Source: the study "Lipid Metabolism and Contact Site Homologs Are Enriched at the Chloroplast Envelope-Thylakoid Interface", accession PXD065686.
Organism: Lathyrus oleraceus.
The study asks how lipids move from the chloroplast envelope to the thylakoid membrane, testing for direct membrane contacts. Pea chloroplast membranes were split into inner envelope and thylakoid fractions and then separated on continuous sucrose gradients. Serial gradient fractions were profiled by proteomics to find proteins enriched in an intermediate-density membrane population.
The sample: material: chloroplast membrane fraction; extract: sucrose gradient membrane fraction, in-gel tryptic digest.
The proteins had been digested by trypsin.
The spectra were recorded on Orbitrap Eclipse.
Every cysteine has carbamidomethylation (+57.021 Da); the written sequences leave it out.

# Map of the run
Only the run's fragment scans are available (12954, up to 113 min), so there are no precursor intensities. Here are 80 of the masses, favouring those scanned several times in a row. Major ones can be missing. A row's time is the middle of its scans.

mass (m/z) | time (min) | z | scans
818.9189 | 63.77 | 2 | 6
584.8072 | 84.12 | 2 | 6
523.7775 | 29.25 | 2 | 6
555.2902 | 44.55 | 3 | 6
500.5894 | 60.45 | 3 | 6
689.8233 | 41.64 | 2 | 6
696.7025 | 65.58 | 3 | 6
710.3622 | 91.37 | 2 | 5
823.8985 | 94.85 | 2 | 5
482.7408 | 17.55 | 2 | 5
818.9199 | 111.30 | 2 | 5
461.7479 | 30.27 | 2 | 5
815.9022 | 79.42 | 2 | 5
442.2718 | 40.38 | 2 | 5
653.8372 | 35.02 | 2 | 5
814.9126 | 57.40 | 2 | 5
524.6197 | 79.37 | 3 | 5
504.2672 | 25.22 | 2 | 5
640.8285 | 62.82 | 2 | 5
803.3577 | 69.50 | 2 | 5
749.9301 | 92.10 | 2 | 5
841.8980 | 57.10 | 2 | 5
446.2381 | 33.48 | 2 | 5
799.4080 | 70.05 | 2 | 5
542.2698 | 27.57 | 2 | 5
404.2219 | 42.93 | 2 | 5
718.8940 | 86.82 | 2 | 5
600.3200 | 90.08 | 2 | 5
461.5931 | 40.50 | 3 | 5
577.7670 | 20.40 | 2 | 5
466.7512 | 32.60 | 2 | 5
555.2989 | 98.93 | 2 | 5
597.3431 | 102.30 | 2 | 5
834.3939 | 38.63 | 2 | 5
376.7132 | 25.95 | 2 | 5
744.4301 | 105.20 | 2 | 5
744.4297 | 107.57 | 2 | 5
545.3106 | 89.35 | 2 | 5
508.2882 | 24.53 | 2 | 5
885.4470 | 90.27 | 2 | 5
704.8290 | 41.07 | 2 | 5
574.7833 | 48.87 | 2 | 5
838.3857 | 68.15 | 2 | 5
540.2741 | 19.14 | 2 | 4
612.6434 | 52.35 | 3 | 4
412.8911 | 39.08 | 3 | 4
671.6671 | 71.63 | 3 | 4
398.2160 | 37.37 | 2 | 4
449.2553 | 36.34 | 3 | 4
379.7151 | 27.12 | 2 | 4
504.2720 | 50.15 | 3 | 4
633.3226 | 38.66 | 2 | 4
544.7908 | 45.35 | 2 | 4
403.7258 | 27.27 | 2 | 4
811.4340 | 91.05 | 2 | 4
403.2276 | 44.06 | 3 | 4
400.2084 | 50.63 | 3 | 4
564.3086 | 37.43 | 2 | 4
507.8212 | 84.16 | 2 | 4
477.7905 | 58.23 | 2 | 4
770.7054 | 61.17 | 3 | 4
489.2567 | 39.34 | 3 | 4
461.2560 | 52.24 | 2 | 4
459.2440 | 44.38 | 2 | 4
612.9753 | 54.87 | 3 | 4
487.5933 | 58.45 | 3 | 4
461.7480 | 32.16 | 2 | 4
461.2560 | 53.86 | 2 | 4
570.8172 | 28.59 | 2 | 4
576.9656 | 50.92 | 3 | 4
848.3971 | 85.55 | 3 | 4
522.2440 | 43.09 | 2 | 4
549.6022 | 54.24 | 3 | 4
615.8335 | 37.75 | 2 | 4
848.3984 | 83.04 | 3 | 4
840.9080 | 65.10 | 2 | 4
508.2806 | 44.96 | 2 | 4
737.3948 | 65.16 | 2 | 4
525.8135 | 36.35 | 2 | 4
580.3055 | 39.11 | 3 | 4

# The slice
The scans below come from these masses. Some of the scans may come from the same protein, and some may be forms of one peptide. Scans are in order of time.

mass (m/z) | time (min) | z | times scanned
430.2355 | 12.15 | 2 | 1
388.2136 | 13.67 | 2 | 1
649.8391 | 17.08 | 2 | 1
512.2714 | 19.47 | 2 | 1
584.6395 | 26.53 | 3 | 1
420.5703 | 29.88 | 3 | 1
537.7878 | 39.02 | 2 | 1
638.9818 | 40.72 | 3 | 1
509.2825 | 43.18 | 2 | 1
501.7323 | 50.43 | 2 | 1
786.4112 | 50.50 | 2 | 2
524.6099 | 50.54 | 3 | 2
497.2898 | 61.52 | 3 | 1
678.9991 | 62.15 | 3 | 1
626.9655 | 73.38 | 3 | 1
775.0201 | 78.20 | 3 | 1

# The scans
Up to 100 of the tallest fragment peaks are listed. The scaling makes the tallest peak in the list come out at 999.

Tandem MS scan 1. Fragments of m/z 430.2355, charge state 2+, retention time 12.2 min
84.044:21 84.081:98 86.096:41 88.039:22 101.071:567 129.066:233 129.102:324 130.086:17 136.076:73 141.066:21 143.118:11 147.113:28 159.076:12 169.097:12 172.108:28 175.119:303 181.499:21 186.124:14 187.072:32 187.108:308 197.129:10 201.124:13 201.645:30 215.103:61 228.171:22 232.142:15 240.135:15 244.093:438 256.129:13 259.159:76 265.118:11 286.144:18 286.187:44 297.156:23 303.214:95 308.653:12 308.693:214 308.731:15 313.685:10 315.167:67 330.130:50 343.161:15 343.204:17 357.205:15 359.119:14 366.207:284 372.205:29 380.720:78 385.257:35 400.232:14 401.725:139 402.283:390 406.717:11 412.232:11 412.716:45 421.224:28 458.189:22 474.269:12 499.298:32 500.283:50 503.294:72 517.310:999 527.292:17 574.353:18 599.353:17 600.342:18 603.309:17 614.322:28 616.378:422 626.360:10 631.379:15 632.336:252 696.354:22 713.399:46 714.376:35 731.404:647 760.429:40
Annotated peaks: 84.081: imm. K-NH3, 88.039: imm. D, 101.071: a2+, 129.066: b2+, 159.076: int(AD-CO), 175.119: y1+, 187.072: int(AD), 187.108: int(DV-CO), 215.103: int(DV), 228.171: int(VK), 244.093: b3+, 259.159: y4++, 286.187: y2-NH3+, 303.214: y2+, 308.693: y5++, 315.167: a4+, 330.130: int(DVD), 343.161: b4+, 357.205: y6-H2O++, 366.207: y6++, 385.257: y3-NH3+, 401.725: y7++, 402.283: y3+, 458.189: b5+, 499.298: y4-H2O+, 500.283: y4-NH3+, 517.310: y4+, 599.353: y5-NH3+, 616.378: y5+, 713.399: y6-H2O+, 714.376: y6-NH3+, 731.404: y6+
First choice: GADVDVKR (prob. 99%)

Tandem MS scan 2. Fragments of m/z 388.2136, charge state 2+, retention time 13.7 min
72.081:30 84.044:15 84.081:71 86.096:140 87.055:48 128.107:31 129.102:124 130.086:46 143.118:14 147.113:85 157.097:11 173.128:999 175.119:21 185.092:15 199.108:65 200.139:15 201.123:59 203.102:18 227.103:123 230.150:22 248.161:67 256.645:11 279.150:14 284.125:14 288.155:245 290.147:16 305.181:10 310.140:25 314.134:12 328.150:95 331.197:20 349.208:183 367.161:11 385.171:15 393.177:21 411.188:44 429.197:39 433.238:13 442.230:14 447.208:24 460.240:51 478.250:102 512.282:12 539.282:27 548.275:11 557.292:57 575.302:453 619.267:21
Annotated peaks: 84.044: imm. E-H2O, 84.081: imm. K-NH3, 86.096: imm. L/I, 129.102: y1-H2O+, 130.086: y1-NH3+, 147.113: y1+, 173.128: a2+, 185.092: int(TT-H2O), 199.108: int(PE-CO), 201.123: b2+, 203.102: int(TT), 227.103: int(PE), 230.150: y2-H2O+, 248.161: y2+, 279.150: y5-H2O++, 288.155: y5++, 310.140: int(PET-H2O), 328.150: int(PET), 331.197: y3-H2O+, 349.208: y3+, 429.197: int(PETT), 460.240: y4-H2O+, 478.250: y4+, 557.292: y5-H2O+, 575.302: y5+
First choice: SLPETTK (prob. 99%)

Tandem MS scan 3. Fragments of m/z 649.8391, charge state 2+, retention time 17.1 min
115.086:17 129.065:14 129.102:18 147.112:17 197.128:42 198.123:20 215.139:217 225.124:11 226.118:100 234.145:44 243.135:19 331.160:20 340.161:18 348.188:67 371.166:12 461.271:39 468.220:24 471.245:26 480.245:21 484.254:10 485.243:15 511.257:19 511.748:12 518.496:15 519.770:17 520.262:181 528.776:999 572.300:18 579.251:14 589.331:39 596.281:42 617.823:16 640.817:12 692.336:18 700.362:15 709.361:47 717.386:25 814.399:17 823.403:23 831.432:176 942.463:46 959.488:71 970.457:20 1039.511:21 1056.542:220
Annotated peaks: 129.102: y1-H2O+, 147.112: y1+, 198.123: int(PQ-CO), 215.139: a2+, 225.124: b2-H2O+, 226.118: int(PQ), 234.145: y2+, 243.135: b2+, 331.160: y3-NH3+, 340.161: int(PQN), 348.188: y3+, 371.166: int(QNQ), 461.271: y4+, 468.220: int(PQNQ), 471.245: y8-H2O++, 480.245: y8++, 484.254: int(NQQI), 519.770: y9-H2O++, 520.262: y9-NH3++, 528.776: y9++, 572.300: y5-NH3+, 589.331: y5+, 596.281: int(PQNQQ), 692.336: b6-H2O+, 700.362: y6-NH3+, 709.361: int(PQNQQI), 717.386: y6+, 814.399: y7-NH3+, 831.432: y7+, 942.463: y8-NH3+, 959.488: y8+, 1039.511: y9-NH3+, 1056.542: y9+
First choice: EIPQNQQINSK (prob. 99%)

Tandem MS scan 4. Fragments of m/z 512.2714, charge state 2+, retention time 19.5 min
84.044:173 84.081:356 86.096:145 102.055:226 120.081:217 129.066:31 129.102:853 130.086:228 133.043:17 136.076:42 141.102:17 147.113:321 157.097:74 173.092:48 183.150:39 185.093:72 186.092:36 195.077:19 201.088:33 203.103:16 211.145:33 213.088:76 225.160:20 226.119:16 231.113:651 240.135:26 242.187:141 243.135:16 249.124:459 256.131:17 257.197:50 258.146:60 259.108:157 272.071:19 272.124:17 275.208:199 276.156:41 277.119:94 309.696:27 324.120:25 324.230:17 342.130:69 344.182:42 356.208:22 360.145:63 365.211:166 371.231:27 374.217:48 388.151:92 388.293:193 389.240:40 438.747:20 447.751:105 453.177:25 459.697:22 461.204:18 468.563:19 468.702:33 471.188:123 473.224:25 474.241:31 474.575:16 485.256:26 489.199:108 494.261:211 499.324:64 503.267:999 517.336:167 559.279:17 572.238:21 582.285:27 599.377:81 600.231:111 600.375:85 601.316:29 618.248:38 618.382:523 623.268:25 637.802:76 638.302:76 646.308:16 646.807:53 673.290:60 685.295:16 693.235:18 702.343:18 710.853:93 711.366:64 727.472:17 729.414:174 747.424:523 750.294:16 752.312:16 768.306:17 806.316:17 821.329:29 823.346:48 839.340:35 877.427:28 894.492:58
Annotated peaks: 84.044: imm. E-H2O, 84.081: imm. K-NH3, 86.096: imm. L/I, 102.055: a1+, 120.081: imm. F, 129.102: y1-H2O+, 130.086: y1-NH3+, 147.113: y1+, 243.135: int(EL), 249.124: a2+, 257.197: y2-H2O+, 259.108: b2-H2O+, 275.208: y2+, 277.119: b2+, 309.696: y5++, 344.182: int(TEL), 365.211: y6-H2O++, 374.217: y6++, 388.151: b3-H2O+, 388.293: y3+, 438.747: y7-H2O++, 447.751: y7++, 473.224: int(ETEL), 489.199: b4-H2O+, 499.324: y4-H2O+, 503.267: precursor-H2O++, 517.336: y4+, 600.375: y5-H2O+, 618.382: y5+, 729.414: y6-H2O+, 747.424: y6+, 877.427: b7+, 894.492: y7+
First choice: EFETELKK (prob. 99%)
Another precursor seems to contribute: LKECCDKPLLEK, 3+, precursor 511.60. Ions: 242.187: b2+, 276.156: y2+, 371.231: b3+, 389.240: y3+, 599.377: y5+, 727.472: y6+, 806.316: b6+

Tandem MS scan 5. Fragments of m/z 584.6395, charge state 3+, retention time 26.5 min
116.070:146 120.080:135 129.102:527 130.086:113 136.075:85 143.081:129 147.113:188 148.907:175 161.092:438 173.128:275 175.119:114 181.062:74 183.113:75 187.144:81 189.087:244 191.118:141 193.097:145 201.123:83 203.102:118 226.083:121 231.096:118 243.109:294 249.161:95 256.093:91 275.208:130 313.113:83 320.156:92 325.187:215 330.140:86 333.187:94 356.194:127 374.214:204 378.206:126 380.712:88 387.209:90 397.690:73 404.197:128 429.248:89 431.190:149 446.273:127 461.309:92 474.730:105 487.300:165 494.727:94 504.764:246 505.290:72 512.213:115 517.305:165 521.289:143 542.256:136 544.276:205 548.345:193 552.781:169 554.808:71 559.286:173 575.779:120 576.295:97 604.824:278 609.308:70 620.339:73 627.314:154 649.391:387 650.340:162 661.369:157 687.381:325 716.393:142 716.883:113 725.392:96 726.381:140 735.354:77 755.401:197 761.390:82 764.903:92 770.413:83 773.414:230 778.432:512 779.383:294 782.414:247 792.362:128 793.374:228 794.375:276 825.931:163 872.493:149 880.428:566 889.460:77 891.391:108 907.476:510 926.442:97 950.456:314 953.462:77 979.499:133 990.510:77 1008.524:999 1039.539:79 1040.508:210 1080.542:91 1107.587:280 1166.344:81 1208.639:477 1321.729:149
Annotated peaks: 129.102: y1-H2O+, 130.086: y1-NH3+, 147.113: y1+, 161.092: a2+, 173.128: int(TV-CO), 183.113: int(TV-H2O), 189.087: b2+, 201.123: int(TV), 203.102: int(TE-CO), 231.096: int(TE), 243.109: int(NQ), 275.208: y2+, 330.140: int(SNQ), 356.194: int(NQL), 380.712: y7-H2O++, 431.190: b4+, 461.309: y4+, 504.764: y9++, 544.276: b5+, 548.345: y5+, 604.824: y11++, 627.314: b6-H2O+, 649.391: y6+, 661.369: y12++, 716.393: y13-H2O++, 716.883: y13-NH3++, 725.392: y13++, 726.381: b7-H2O+, 773.414: y14-H2O++, 778.432: y7+, 782.414: y14++, 825.931: y15++, 889.460: y8-H2O+, 907.476: y8+, 990.510: y9-H2O+, 1008.524: y9+, 1107.587: y10+, 1208.639: y11+, 1321.729: y12+
First choice: TSNQLTVTEETSSVKK (prob. 99%)

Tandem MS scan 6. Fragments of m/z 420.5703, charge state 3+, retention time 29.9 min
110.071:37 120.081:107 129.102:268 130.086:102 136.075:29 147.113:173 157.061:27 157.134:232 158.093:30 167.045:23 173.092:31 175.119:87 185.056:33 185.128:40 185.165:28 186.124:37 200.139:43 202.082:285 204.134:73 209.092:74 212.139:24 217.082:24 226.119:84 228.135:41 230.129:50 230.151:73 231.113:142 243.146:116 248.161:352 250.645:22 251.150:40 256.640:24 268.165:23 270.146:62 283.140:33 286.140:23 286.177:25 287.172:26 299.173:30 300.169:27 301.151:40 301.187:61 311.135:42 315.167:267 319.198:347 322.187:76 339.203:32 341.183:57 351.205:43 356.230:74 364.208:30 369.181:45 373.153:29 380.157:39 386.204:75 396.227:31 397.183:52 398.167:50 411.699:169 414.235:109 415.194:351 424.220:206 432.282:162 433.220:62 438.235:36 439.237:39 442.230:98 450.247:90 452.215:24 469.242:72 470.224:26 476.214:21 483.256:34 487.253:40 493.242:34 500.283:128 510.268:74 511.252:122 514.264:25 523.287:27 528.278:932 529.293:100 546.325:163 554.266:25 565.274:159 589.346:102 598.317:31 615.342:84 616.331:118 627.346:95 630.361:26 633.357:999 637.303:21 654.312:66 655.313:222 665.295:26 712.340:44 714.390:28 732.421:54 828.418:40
Annotated peaks: 129.102: y1-H2O+, 130.086: y1-NH3+, 147.113: y1+, 173.092: int(AT), 186.124: int(KG), 200.139: int(NL-CO), 202.082: int(SN), 226.119: b2-NH3+, 228.135: int(NL), 230.151: y2-H2O+, 243.146: b2+, 248.161: y2+, 283.140: b3-NH3+, 286.140: int(GDL), 299.173: int(NLA), 300.169: b3+, 301.151: int(KGD), 301.187: y3-H2O+, 315.167: int(SNL), 319.198: y3+, 386.204: int(SNLA), 397.183: b4-H2O+, 398.167: b4-NH3+, 414.235: int(KGDL), 415.194: b4+, 432.282: y4+, 500.283: y10-H2O++, 510.268: b5-H2O+, 511.252: b5-NH3+, 528.278: b5+, 546.325: y5+, 615.342: y6-H2O+, 616.331: y6-NH3+, 627.346: b6+, 633.357: y6+, 732.421: y7+, 828.418: b8+
First choice: NKGDLVSNLATK (prob. 99%)
Another precursor seems to contribute: AITDSFGK, 2+, precursor 419.72. Ions: 185.128: b2+, 204.134: y2+, 286.177: b3+, 351.205: y3+, 438.235: y4+, 654.312: y6+

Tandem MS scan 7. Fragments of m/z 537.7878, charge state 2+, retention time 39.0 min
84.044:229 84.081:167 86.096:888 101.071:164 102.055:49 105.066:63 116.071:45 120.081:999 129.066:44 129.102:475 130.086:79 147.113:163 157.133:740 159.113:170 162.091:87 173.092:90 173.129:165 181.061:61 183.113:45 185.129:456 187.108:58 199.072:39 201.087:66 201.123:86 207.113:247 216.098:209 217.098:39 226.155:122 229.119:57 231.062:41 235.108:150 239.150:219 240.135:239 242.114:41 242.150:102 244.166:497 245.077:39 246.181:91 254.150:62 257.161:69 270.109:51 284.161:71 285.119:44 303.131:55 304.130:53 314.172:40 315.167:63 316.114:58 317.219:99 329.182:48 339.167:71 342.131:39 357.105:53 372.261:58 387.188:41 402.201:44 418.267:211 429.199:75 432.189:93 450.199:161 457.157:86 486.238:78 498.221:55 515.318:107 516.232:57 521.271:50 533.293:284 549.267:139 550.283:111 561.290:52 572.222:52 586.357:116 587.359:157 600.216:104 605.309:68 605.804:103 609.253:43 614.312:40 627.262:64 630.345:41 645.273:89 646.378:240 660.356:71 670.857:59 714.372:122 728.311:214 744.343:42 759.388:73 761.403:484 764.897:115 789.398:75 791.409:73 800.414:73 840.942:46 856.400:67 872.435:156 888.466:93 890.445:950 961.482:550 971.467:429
Annotated peaks: 84.044: imm. E-H2O, 84.081: imm. K-NH3, 86.096: imm. L/I, 102.055: imm. E, 129.102: y1-H2O+, 130.086: y1-NH3+, 147.113: y1+, 157.133: a2+, 185.129: b2+, 246.181: y2+, 314.172: b3+, 316.114: int(AED), 317.219: y3+, 387.188: int(DTAV), 418.267: y4+, 429.199: b4+, 533.293: y5+, 646.378: y6+, 761.403: y7+, 872.435: y8-H2O+, 890.445: y8+, 961.482: y9+
First choice: LAEDIDTAVK (prob. 99%)

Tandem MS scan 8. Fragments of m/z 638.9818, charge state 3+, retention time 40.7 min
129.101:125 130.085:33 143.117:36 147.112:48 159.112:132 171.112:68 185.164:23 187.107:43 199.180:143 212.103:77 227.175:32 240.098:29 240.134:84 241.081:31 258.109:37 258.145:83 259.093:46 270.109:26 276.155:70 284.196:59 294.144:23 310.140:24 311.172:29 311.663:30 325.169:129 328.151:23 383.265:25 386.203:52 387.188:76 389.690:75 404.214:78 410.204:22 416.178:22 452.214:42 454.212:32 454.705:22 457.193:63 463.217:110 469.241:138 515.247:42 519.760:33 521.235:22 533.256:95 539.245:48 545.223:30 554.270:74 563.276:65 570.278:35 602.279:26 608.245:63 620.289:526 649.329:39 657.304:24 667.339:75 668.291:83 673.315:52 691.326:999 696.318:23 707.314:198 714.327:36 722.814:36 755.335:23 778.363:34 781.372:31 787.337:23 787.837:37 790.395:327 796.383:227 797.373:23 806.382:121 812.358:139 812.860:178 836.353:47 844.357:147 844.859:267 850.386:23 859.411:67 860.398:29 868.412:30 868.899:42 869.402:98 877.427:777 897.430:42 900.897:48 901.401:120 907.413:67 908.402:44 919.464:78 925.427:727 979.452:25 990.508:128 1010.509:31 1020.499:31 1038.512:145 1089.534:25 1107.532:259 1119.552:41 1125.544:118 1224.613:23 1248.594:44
Annotated peaks: 129.101: y1-H2O+, 130.085: y1-NH3+, 143.117: int(VA-CO), 147.112: y1+, 159.112: int(SV-CO), 171.112: int(VA), 187.107: int(SV), 212.103: int(PN), 240.098: int(EQ-H2O), 240.134: b2-H2O+, 241.081: int(EE-H2O), 258.109: int(EQ), 258.145: b2+, 259.093: int(EE), 276.155: y2+, 310.140: int(PTE-H2O), 325.169: b6-H2O++, 328.151: int(PTE), 386.203: y3-H2O+, 387.188: y3-NH3+, 389.690: b7-H2O++, 404.214: y3+, 410.204: int(PNPT), 416.178: int(ASEQ), 452.214: b4-NH3+, 454.212: b8-H2O++, 454.705: b8-NH3++, 457.193: int(PTEE), 463.217: b8++, 469.241: b4+, 515.247: y4-H2O+, 519.760: b9++, 533.256: y4+, 539.245: int(PNPTE), 554.270: b10-H2O++, 563.276: b10++, 570.278: int(PTEEI), 602.279: y5-H2O+, 620.289: y5+, 649.329: b6-H2O+, 657.304: int(PTEEIS), 667.339: b6+, 668.291: int(PNPTEE), 673.315: y6-H2O+, 691.326: y6+, 790.395: y7+, 796.383: b7+, 859.411: y8-H2O+, 860.398: y8-NH3+, 877.427: y8+, 897.430: a8+, 907.413: b8-H2O+, 908.402: b8-NH3+, 925.427: b8+, 990.508: y9+, 1010.509: a9+, 1020.499: b9-H2O+, 1038.512: b9+, 1107.532: b10-H2O+, 1119.552: y10+, 1125.544: b10+, 1224.613: b11+, 1248.594: y11+
First choice: KEPNPTEEISVASEQEK (prob. 99%)

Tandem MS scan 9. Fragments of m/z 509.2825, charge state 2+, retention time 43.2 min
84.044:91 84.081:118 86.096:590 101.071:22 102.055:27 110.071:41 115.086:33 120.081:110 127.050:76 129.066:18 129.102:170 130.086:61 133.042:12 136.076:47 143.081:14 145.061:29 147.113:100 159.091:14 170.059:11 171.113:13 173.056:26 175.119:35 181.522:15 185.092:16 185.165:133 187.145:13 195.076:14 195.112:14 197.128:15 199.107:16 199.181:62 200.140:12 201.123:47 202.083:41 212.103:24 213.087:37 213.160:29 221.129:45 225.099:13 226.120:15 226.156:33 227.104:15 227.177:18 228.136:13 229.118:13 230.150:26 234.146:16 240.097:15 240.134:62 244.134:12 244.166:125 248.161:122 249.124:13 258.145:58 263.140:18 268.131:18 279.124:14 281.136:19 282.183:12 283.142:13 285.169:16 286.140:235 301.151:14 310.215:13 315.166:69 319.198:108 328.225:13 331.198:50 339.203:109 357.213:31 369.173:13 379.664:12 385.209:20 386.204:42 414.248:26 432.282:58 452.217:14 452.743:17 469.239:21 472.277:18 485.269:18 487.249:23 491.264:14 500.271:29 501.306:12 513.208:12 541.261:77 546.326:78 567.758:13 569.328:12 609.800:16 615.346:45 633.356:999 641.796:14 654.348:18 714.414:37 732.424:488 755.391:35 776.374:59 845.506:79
Against scan 6, the neutral mass is about 242.14 Da lighter. Shared peaks include that scan's y1+, y2+, y3+, y4+, y5+, y6+ and y7+. Shifted by that mass: scan 6's b4+ to 173.056 (b2+ here), b5+ to 286.140 (b3+ here), b6+ to 385.209 (b4+ here).
Annotated peaks: 84.081: imm. K-NH3, 86.096: imm. L/I, 129.102: y1-H2O+, 130.086: y1-NH3+, 145.061: a2+, 147.113: y1+, 173.056: b2+, 185.165: int(LV-CO), 200.140: int(NL-CO), 201.123: int(DL-CO), 202.083: int(SN), 213.160: int(LV), 228.136: int(NL), 229.118: int(DL), 230.150: y2-H2O+, 248.161: y2+, 258.145: a3+, 268.131: b3-H2O+, 283.142: int(VSN-H2O), 286.140: b3+, 301.151: int(VSN), 315.166: int(SNL), 319.198: y3+, 357.213: a4+, 385.209: b4+, 386.204: int(SNLA), 432.282: y4+, 546.326: y5+, 615.346: y6-H2O+, 633.356: y6+, 714.414: y7-H2O+, 732.424: y7+, 845.506: y8+
First choice: GDLVSNLATK (prob. 99%)

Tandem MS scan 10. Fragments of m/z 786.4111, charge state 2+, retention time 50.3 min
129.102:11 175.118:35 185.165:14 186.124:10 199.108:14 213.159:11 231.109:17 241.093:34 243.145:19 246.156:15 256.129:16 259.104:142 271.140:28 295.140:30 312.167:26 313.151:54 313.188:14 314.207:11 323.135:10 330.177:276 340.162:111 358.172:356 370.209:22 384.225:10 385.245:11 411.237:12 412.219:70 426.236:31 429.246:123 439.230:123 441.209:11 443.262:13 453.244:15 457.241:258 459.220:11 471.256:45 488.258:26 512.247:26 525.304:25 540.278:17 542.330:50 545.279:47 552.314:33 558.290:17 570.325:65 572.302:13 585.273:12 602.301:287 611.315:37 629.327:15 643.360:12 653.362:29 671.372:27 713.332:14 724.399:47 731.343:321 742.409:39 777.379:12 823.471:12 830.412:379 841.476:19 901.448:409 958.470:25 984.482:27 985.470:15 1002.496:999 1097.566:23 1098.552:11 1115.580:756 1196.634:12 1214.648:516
Annotated peaks: 175.118: y1+, 185.165: int(VI-CO), 213.159: int(VI), 231.109: a4+, 241.093: b4-H2O+, 246.156: y2+, 259.104: b4+, 271.140: int(GGGV), 313.188: int(GGVV), 314.207: int(VIT), 330.177: a5+, 340.162: b5-H2O+, 358.172: b5+, 385.245: int(VITA), 429.246: a6+, 439.230: b6-H2O+, 457.241: b6+, 488.258: y5+, 542.330: a7+, 545.279: y6+, 552.314: b7-H2O+, 558.290: y12++, 570.325: b7+, 585.273: y7-NH3+, 602.301: y7+, 653.362: b8-H2O+, 671.372: b8+, 713.332: y8-H2O+, 724.399: b9-H2O+, 731.343: y8+, 742.409: b9+, 823.471: b10-H2O+, 830.412: y9+, 841.476: b10+, 901.448: y10+, 984.482: y11-H2O+, 985.470: y11-NH3+, 1002.496: y11+, 1097.566: y12-H2O+, 1098.552: y12-NH3+, 1115.580: y12+, 1196.634: y13-H2O+, 1214.648: y13+
First choice: SGGGVVITAVEGGGNAAR (prob. 99%)

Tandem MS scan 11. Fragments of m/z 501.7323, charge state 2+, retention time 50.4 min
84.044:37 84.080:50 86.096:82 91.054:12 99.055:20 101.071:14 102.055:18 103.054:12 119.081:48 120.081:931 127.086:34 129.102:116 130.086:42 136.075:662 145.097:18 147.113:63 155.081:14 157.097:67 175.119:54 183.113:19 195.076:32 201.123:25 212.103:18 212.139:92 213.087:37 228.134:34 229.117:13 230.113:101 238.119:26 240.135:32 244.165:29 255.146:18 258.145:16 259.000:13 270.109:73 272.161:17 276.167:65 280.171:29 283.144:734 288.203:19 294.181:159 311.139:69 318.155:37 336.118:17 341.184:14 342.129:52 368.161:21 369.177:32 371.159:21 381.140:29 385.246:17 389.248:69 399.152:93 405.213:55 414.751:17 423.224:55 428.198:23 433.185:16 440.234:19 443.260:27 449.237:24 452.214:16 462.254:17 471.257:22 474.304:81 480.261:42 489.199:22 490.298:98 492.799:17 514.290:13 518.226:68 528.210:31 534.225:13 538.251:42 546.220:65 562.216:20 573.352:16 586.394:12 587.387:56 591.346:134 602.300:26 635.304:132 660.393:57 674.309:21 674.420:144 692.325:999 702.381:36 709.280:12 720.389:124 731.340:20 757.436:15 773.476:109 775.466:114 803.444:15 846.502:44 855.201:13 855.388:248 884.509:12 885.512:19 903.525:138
Annotated peaks: 84.044: imm. E-H2O, 84.080: imm. K-NH3, 102.055: imm. E, 120.081: imm. F, 127.086: int(GP-CO), 129.102: y1-H2O+, 130.086: y1-NH3+, 136.075: imm. Y, 147.113: y1+, 155.081: int(GP), 213.087: int(PD), 270.109: int(GPD), 283.144: a2+, 294.181: y2+, 311.139: b2+, 318.155: y5++, 342.129: int(PDE), 368.161: b3+, 399.152: int(GPDE), 405.213: y3-H2O+, 423.224: y3+, 428.198: y7++, 489.199: int(PDEF), 538.251: y4+, 635.304: y5+, 674.309: y6-H2O+, 692.325: y6+, 709.280: b6+, 855.388: y7+
First choice: FYGPDEFK (prob. 99%)

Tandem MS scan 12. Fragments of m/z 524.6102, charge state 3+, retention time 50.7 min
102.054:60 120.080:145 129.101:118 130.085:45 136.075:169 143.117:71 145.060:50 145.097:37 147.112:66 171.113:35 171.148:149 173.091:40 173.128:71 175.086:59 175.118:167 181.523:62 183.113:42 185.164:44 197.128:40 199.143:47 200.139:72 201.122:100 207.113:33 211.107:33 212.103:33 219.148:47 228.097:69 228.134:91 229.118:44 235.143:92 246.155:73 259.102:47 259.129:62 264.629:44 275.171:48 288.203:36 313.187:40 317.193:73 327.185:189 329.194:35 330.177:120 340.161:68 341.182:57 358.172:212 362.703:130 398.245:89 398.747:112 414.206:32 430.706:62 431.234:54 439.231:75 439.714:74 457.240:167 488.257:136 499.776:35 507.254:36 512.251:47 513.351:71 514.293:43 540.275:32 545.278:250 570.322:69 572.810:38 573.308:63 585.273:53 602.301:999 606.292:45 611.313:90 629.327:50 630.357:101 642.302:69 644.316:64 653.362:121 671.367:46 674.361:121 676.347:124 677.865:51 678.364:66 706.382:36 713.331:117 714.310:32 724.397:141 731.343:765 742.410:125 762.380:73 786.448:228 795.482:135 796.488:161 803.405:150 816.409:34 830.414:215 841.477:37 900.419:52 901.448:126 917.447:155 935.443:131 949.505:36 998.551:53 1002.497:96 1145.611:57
The same neutral mass as scan 10, in a different charge state and at about the same time. Shared peaks include that scan's y2+, y5+, y6+, y7+, y8+, y9+, y10+ and y11+.
Annotated peaks: 102.054: imm. E, 143.117: int(AV-CO), 145.060: b2+, 145.097: int(TA-CO), 171.113: int(AV), 171.148: int(VV-CO), 173.091: int(TA), 175.118: y1+, 199.143: int(VV), 201.122: int(VE-CO), 211.107: int(VE-H2O), 229.118: int(VE), 246.155: y2+, 259.102: b4+, 264.629: y6-NH3++, 313.187: int(GGVV), 317.193: y3+, 330.177: a5+, 340.161: b5-H2O+, 358.172: b5+, 414.206: y4-NH3+, 431.234: y4+, 439.231: b6-H2O+, 457.240: b6+, 488.257: y5+, 545.278: y6+, 570.322: b7+, 585.273: y7-NH3+, 602.301: y7+, 653.362: b8-H2O+, 671.367: b8+, 713.331: y8-H2O+, 714.310: y8-NH3+, 724.397: b9-H2O+, 731.343: y8+, 742.410: b9+, 830.414: y9+, 841.477: b10+, 901.448: y10+, 1002.497: y11+
First choice: SGGGVVITAVEGGGNAAR (prob. 99%)

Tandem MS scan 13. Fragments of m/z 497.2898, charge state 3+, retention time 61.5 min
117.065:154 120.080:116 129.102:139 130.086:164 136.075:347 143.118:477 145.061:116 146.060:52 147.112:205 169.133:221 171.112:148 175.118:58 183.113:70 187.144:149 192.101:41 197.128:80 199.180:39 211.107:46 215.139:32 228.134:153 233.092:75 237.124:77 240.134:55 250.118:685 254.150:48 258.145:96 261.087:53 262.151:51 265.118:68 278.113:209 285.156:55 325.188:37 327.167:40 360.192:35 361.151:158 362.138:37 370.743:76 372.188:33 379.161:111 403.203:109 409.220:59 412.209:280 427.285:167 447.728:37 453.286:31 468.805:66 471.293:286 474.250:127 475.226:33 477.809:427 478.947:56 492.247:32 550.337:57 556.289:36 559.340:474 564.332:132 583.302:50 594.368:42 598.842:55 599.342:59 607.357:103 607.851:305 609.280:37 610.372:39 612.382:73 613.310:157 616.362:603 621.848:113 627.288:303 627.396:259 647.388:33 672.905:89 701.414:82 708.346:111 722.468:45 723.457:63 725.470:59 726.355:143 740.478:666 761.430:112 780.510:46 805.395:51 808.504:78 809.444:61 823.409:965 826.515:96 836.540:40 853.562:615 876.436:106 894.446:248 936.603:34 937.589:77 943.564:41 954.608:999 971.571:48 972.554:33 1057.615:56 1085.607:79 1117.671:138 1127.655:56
Annotated peaks: -
First choice: unassigned
Some peaks fit a peptide that may have been co-isolated: SGINYTIIRPGGLK, 3+, precursor 496.96. Ions: 145.061: b2+, 147.112: y1+, 258.145: b3+, 372.188: b4+, 471.293: y5+, 627.396: y6+, 740.478: y7+, 853.562: y8+, 954.608: y9+, 1117.671: y10+

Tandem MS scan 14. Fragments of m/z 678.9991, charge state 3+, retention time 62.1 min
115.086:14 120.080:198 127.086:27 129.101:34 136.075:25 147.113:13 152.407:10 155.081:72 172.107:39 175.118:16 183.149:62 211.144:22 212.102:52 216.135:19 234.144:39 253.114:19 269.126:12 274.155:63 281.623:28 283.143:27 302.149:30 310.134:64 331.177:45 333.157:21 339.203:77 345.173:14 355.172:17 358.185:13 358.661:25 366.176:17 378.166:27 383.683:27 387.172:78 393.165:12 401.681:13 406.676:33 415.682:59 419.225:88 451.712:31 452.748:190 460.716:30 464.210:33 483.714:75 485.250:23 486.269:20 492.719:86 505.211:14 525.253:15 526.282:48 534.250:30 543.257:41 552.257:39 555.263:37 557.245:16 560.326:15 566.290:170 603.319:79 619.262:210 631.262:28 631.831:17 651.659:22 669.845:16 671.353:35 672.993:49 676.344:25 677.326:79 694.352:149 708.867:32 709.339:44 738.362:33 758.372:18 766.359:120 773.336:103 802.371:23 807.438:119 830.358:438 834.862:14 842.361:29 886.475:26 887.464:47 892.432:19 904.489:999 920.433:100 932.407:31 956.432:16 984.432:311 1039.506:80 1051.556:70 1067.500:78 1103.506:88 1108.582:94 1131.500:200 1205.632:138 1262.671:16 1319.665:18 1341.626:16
Annotated peaks: 120.080: imm. F, 127.086: int(GP-CO), 129.101: y1-H2O+, 147.113: y1+, 155.081: int(GP), 183.149: int(PL-CO), 211.144: int(PL), 212.102: int(GGP), 216.135: y2-H2O+, 234.144: y2+, 253.114: b5++, 269.126: int(GGPG), 281.623: b6++, 302.149: int(PGF), 310.134: b7++, 333.157: int(QFG), 339.203: int(PLQ), 345.173: y3-NH3+, 358.185: b4+, 358.661: b8++, 366.176: int(PGGPG), 378.166: b9-H2O++, 387.172: b9++, 406.676: b10-H2O++, 415.682: b10++, 419.225: y4+, 452.748: y8++, 464.210: b11++, 483.714: b12-H2O++, 486.269: int(FPLQ), 492.719: b12++, 526.282: y9++, 555.263: b7-CH4SO+, 557.245: b13-H2O++, 566.290: y5+, 603.319: y11++, 619.262: b7+, 631.831: y12++, 671.353: int(PLQFGQ), 672.993: precursor-H2O+++, 676.344: y6-H2O+, 677.326: y6-NH3+, 694.352: y6+, 708.867: y14++, 709.339: b9-CH4SO+, 766.359: b10-CH4SO+, 773.336: b9+, 807.438: y7+, 830.358: b10+, 886.475: y8-H2O+, 887.464: y8-NH3+, 904.489: y8+, 920.433: b12-CH4SO+, 956.432: a12+, 984.432: b12+, 1051.556: y9+, 1067.500: b13-CH4SO+, 1103.506: a13+, 1108.582: y10+, 1131.500: b13+, 1205.632: y11+, 1319.665: y13+, 1341.626: b15+
First choice: RSGGM[+15.9949]GGPGGPGFPLQFGQSK (prob. 99%)

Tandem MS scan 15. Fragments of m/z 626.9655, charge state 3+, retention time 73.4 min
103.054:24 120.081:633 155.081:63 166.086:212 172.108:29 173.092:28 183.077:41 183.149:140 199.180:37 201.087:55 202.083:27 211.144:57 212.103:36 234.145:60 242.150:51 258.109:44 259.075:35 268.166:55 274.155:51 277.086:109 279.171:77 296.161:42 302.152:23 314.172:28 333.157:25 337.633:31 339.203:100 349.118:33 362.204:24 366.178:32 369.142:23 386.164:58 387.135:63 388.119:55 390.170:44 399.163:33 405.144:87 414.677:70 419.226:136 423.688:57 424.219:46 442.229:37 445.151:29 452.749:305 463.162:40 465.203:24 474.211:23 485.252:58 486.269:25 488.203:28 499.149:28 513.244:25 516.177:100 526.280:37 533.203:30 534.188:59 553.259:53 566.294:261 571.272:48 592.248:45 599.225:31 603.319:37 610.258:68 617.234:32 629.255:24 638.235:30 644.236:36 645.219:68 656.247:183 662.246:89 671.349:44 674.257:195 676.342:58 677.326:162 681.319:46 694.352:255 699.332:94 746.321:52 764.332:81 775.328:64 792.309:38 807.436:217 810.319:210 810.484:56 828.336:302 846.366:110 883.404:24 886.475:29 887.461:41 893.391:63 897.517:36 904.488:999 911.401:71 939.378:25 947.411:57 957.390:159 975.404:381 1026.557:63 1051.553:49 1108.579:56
Compared with scan 14, this peptide measures about 156.10 Da lighter. Recurring here: scan 14's y6+, y7+, y8+, y8++, y9+, y9++, y10+ and y11++. Moved by the same mass: that scan's b4+ to 202.083 (b3+ here), b7+ to 463.162 (b6+ here), b9+ to 617.234 (b8+ here), b10+ to 674.257 (b9+ here), b12+ to 828.336 (b11+ here).
Annotated peaks: 120.081: imm. F, 155.081: int(GP), 173.092: y3-NH3++, 183.149: int(PL-CO), 202.083: b3+, 211.144: int(PL), 212.103: int(GGP), 234.145: y2+, 242.150: int(LQ), 302.152: int(PGF), 333.157: int(QFG), 339.203: int(PLQ), 349.118: b4+, 362.204: y3+, 366.178: int(PGGPG), 399.163: b6-CH4SO+, 419.226: y4+, 445.151: b6-H2O+, 452.749: y8++, 463.162: b6+, 486.269: int(FPLQ), 513.244: int(PGGPGF), 526.280: y9++, 566.294: y5+, 599.225: b8-H2O+, 603.319: y11++, 610.258: b9-CH4SO+, 617.234: b8+, 656.247: b9-H2O+, 671.349: int(PLQFGQ), 674.257: b9+, 676.342: y6-H2O+, 677.326: y6-NH3+, 694.352: y6+, 764.332: b11-CH4SO+, 807.436: y7+, 810.319: b11-H2O+, 828.336: b11+, 886.475: y8-H2O+, 887.461: y8-NH3+, 904.488: y8+, 911.401: b12-CH4SO+, 947.411: a12+, 957.390: b12-H2O+, 975.404: b12+, 1051.553: y9+, 1108.579: y10+
First choice: SGGM[+15.9949]GGPGGPGFPLQFGQSK (prob. 99%)
Another precursor seems to contribute: EAIQEQM[+15.9949]ELF, 2+, precursor 627.29. Ions: 166.086: y1+, 201.087: b2+, 279.171: y2+, 314.172: b3+, 442.229: b4+, 571.272: b5+, 699.332: b6+, 846.366: b7+

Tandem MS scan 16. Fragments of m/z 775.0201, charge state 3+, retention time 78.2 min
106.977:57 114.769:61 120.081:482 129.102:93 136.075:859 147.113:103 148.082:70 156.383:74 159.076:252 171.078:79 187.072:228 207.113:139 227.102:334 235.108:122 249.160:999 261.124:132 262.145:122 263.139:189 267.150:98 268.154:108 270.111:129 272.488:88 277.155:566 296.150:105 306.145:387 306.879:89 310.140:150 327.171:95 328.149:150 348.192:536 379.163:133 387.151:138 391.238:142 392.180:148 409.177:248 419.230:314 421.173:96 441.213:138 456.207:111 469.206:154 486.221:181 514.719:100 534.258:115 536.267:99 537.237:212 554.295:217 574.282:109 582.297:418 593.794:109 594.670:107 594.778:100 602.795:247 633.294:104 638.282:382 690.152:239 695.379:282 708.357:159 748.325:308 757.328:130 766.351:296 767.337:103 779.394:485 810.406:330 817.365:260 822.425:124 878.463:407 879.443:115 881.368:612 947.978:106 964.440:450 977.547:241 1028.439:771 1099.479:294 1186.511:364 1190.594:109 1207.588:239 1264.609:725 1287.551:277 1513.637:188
Annotated peaks: 120.081: imm. F, 129.102: y1-H2O+, 136.075: imm. Y, 147.113: y1+, 159.076: int(SA), 207.113: int(YA-CO), 227.102: int(PE), 235.108: int(YA), 249.160: a2+, 262.145: y2+, 277.155: b2+, 306.145: int(YAA), 310.140: int(PET-H2O), 328.149: int(PET), 348.192: b3+, 391.238: a4+, 392.180: int(YID), 409.177: y3+, 419.230: b4+, 421.173: int(SAFD), 469.206: int(YAAY), 486.221: int(PETSA), 514.719: y8++, 537.237: y4+, 554.295: a5+, 574.282: y5-CH4SO+, 582.297: b5+, 633.294: int(PETSAF), 638.282: y5+, 695.379: b6+, 748.325: y6-H2O+, 757.328: y13++, 766.351: y6+, 810.406: b7+, 881.368: y7+, 964.440: y8-CH4SO+, 1028.439: y8+, 1099.479: y9+, 1186.511: y10+, 1287.551: y11+, 1513.637: y13+
First choice: IYAAYIDPETSAFDQTQM[+15.9949]DK (prob. 99%)

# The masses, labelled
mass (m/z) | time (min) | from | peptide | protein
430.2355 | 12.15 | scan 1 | GADVDVKR | Rubredoxin family protein (A0A9D4YKM3)
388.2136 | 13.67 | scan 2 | SLPETTK | Large ribosomal subunit protein uL10c (A0A9D4X4R9)
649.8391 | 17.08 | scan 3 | EIPQNQQINSK | NAD(P)H-quinone oxidoreductase subunit M, chloroplastic (A0A9D5AC36)
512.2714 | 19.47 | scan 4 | EFETELKK | TATA
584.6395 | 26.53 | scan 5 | TSNQLTVTEETSSVKK | NusG-like N-terminal domain-containing protein (A0A9D5A1E2)
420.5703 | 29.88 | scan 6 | NKGDLVSNLATK | Inactive ATP-dependent zinc metalloprotease FTSHI 4 (A0A9D4WMH4)
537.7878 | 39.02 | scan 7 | LAEDIDTAVK | ATP-dependent zinc metalloprotease FTSH 2 (A0A9D4ZU44)
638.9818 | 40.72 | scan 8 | KEPNPTEEISVASEQEK | TATA
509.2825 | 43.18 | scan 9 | GDLVSNLATK | Inactive ATP-dependent zinc metalloprotease FTSHI 4 (A0A9D4WMH4)
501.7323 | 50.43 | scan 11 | FYGPDEFK | Large ribosomal subunit protein uL10c (A0A9D4X4R9)
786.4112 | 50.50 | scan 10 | SGGGVVITAVEGGGNAAR | Rubredoxin family protein (A0A9D4YKM3)
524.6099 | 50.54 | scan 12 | SGGGVVITAVEGGGNAAR | Rubredoxin family protein (A0A9D4YKM3)
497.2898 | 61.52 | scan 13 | no label | -
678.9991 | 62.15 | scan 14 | RSGGM[+15.9949]GGPGGPGFPLQFGQSK | ATP-dependent zinc metalloprotease FTSH 2 (A0A9D4ZU44)
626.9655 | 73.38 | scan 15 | SGGM[+15.9949]GGPGGPGFPLQFGQSK | ATP-dependent zinc metalloprotease FTSH 2 (A0A9D4ZU44)
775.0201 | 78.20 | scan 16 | IYAAYIDPETSAFDQTQM[+15.9949]DK | NAD(P)H-quinone oxidoreductase subunit M, chloroplastic (A0A9D5AC36)

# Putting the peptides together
- Scans 1, 10 and 12: 2 peptides of Rubredoxin family protein (KIW84_025499, A0A9D4YKM3). These scans cover residues 94-111 and 158-165 of its 264 residues.
- Scans 2 and 11: 2 peptides of Large ribosomal subunit protein uL10c (KIW84_040229, A0A9D4X4R9). These scans cover residues 96-102 and 171-178 of its 235 residues.
- Scans 3 and 16: 2 peptides of NAD(P)H-quinone oxidoreductase subunit M, chloroplastic (KIW84_052564, A0A9D5AC36). These scans cover residues 56-66 and 102-121 of its 214 residues.
- Scans 4 and 8: 2 peptides of Sec-independent protein translocase protein TATA, chloroplastic (TATA, Q9XH46). These scans cover residues 102-125 of its 137 residues.
- Scans 6 and 9: 2 peptides of Inactive ATP-dependent zinc metalloprotease FTSHI 4 (KIW84_051984, A0A9D4WMH4). These scans cover residues 679-690 of its 842 residues.
- Scans 7, 14 and 15: 3 peptides of ATP-dependent zinc metalloprotease FTSH 2 (KIW84_072256, A0A9D4ZU44). These scans cover residues 199-219 and 621-630 of its 695 residues.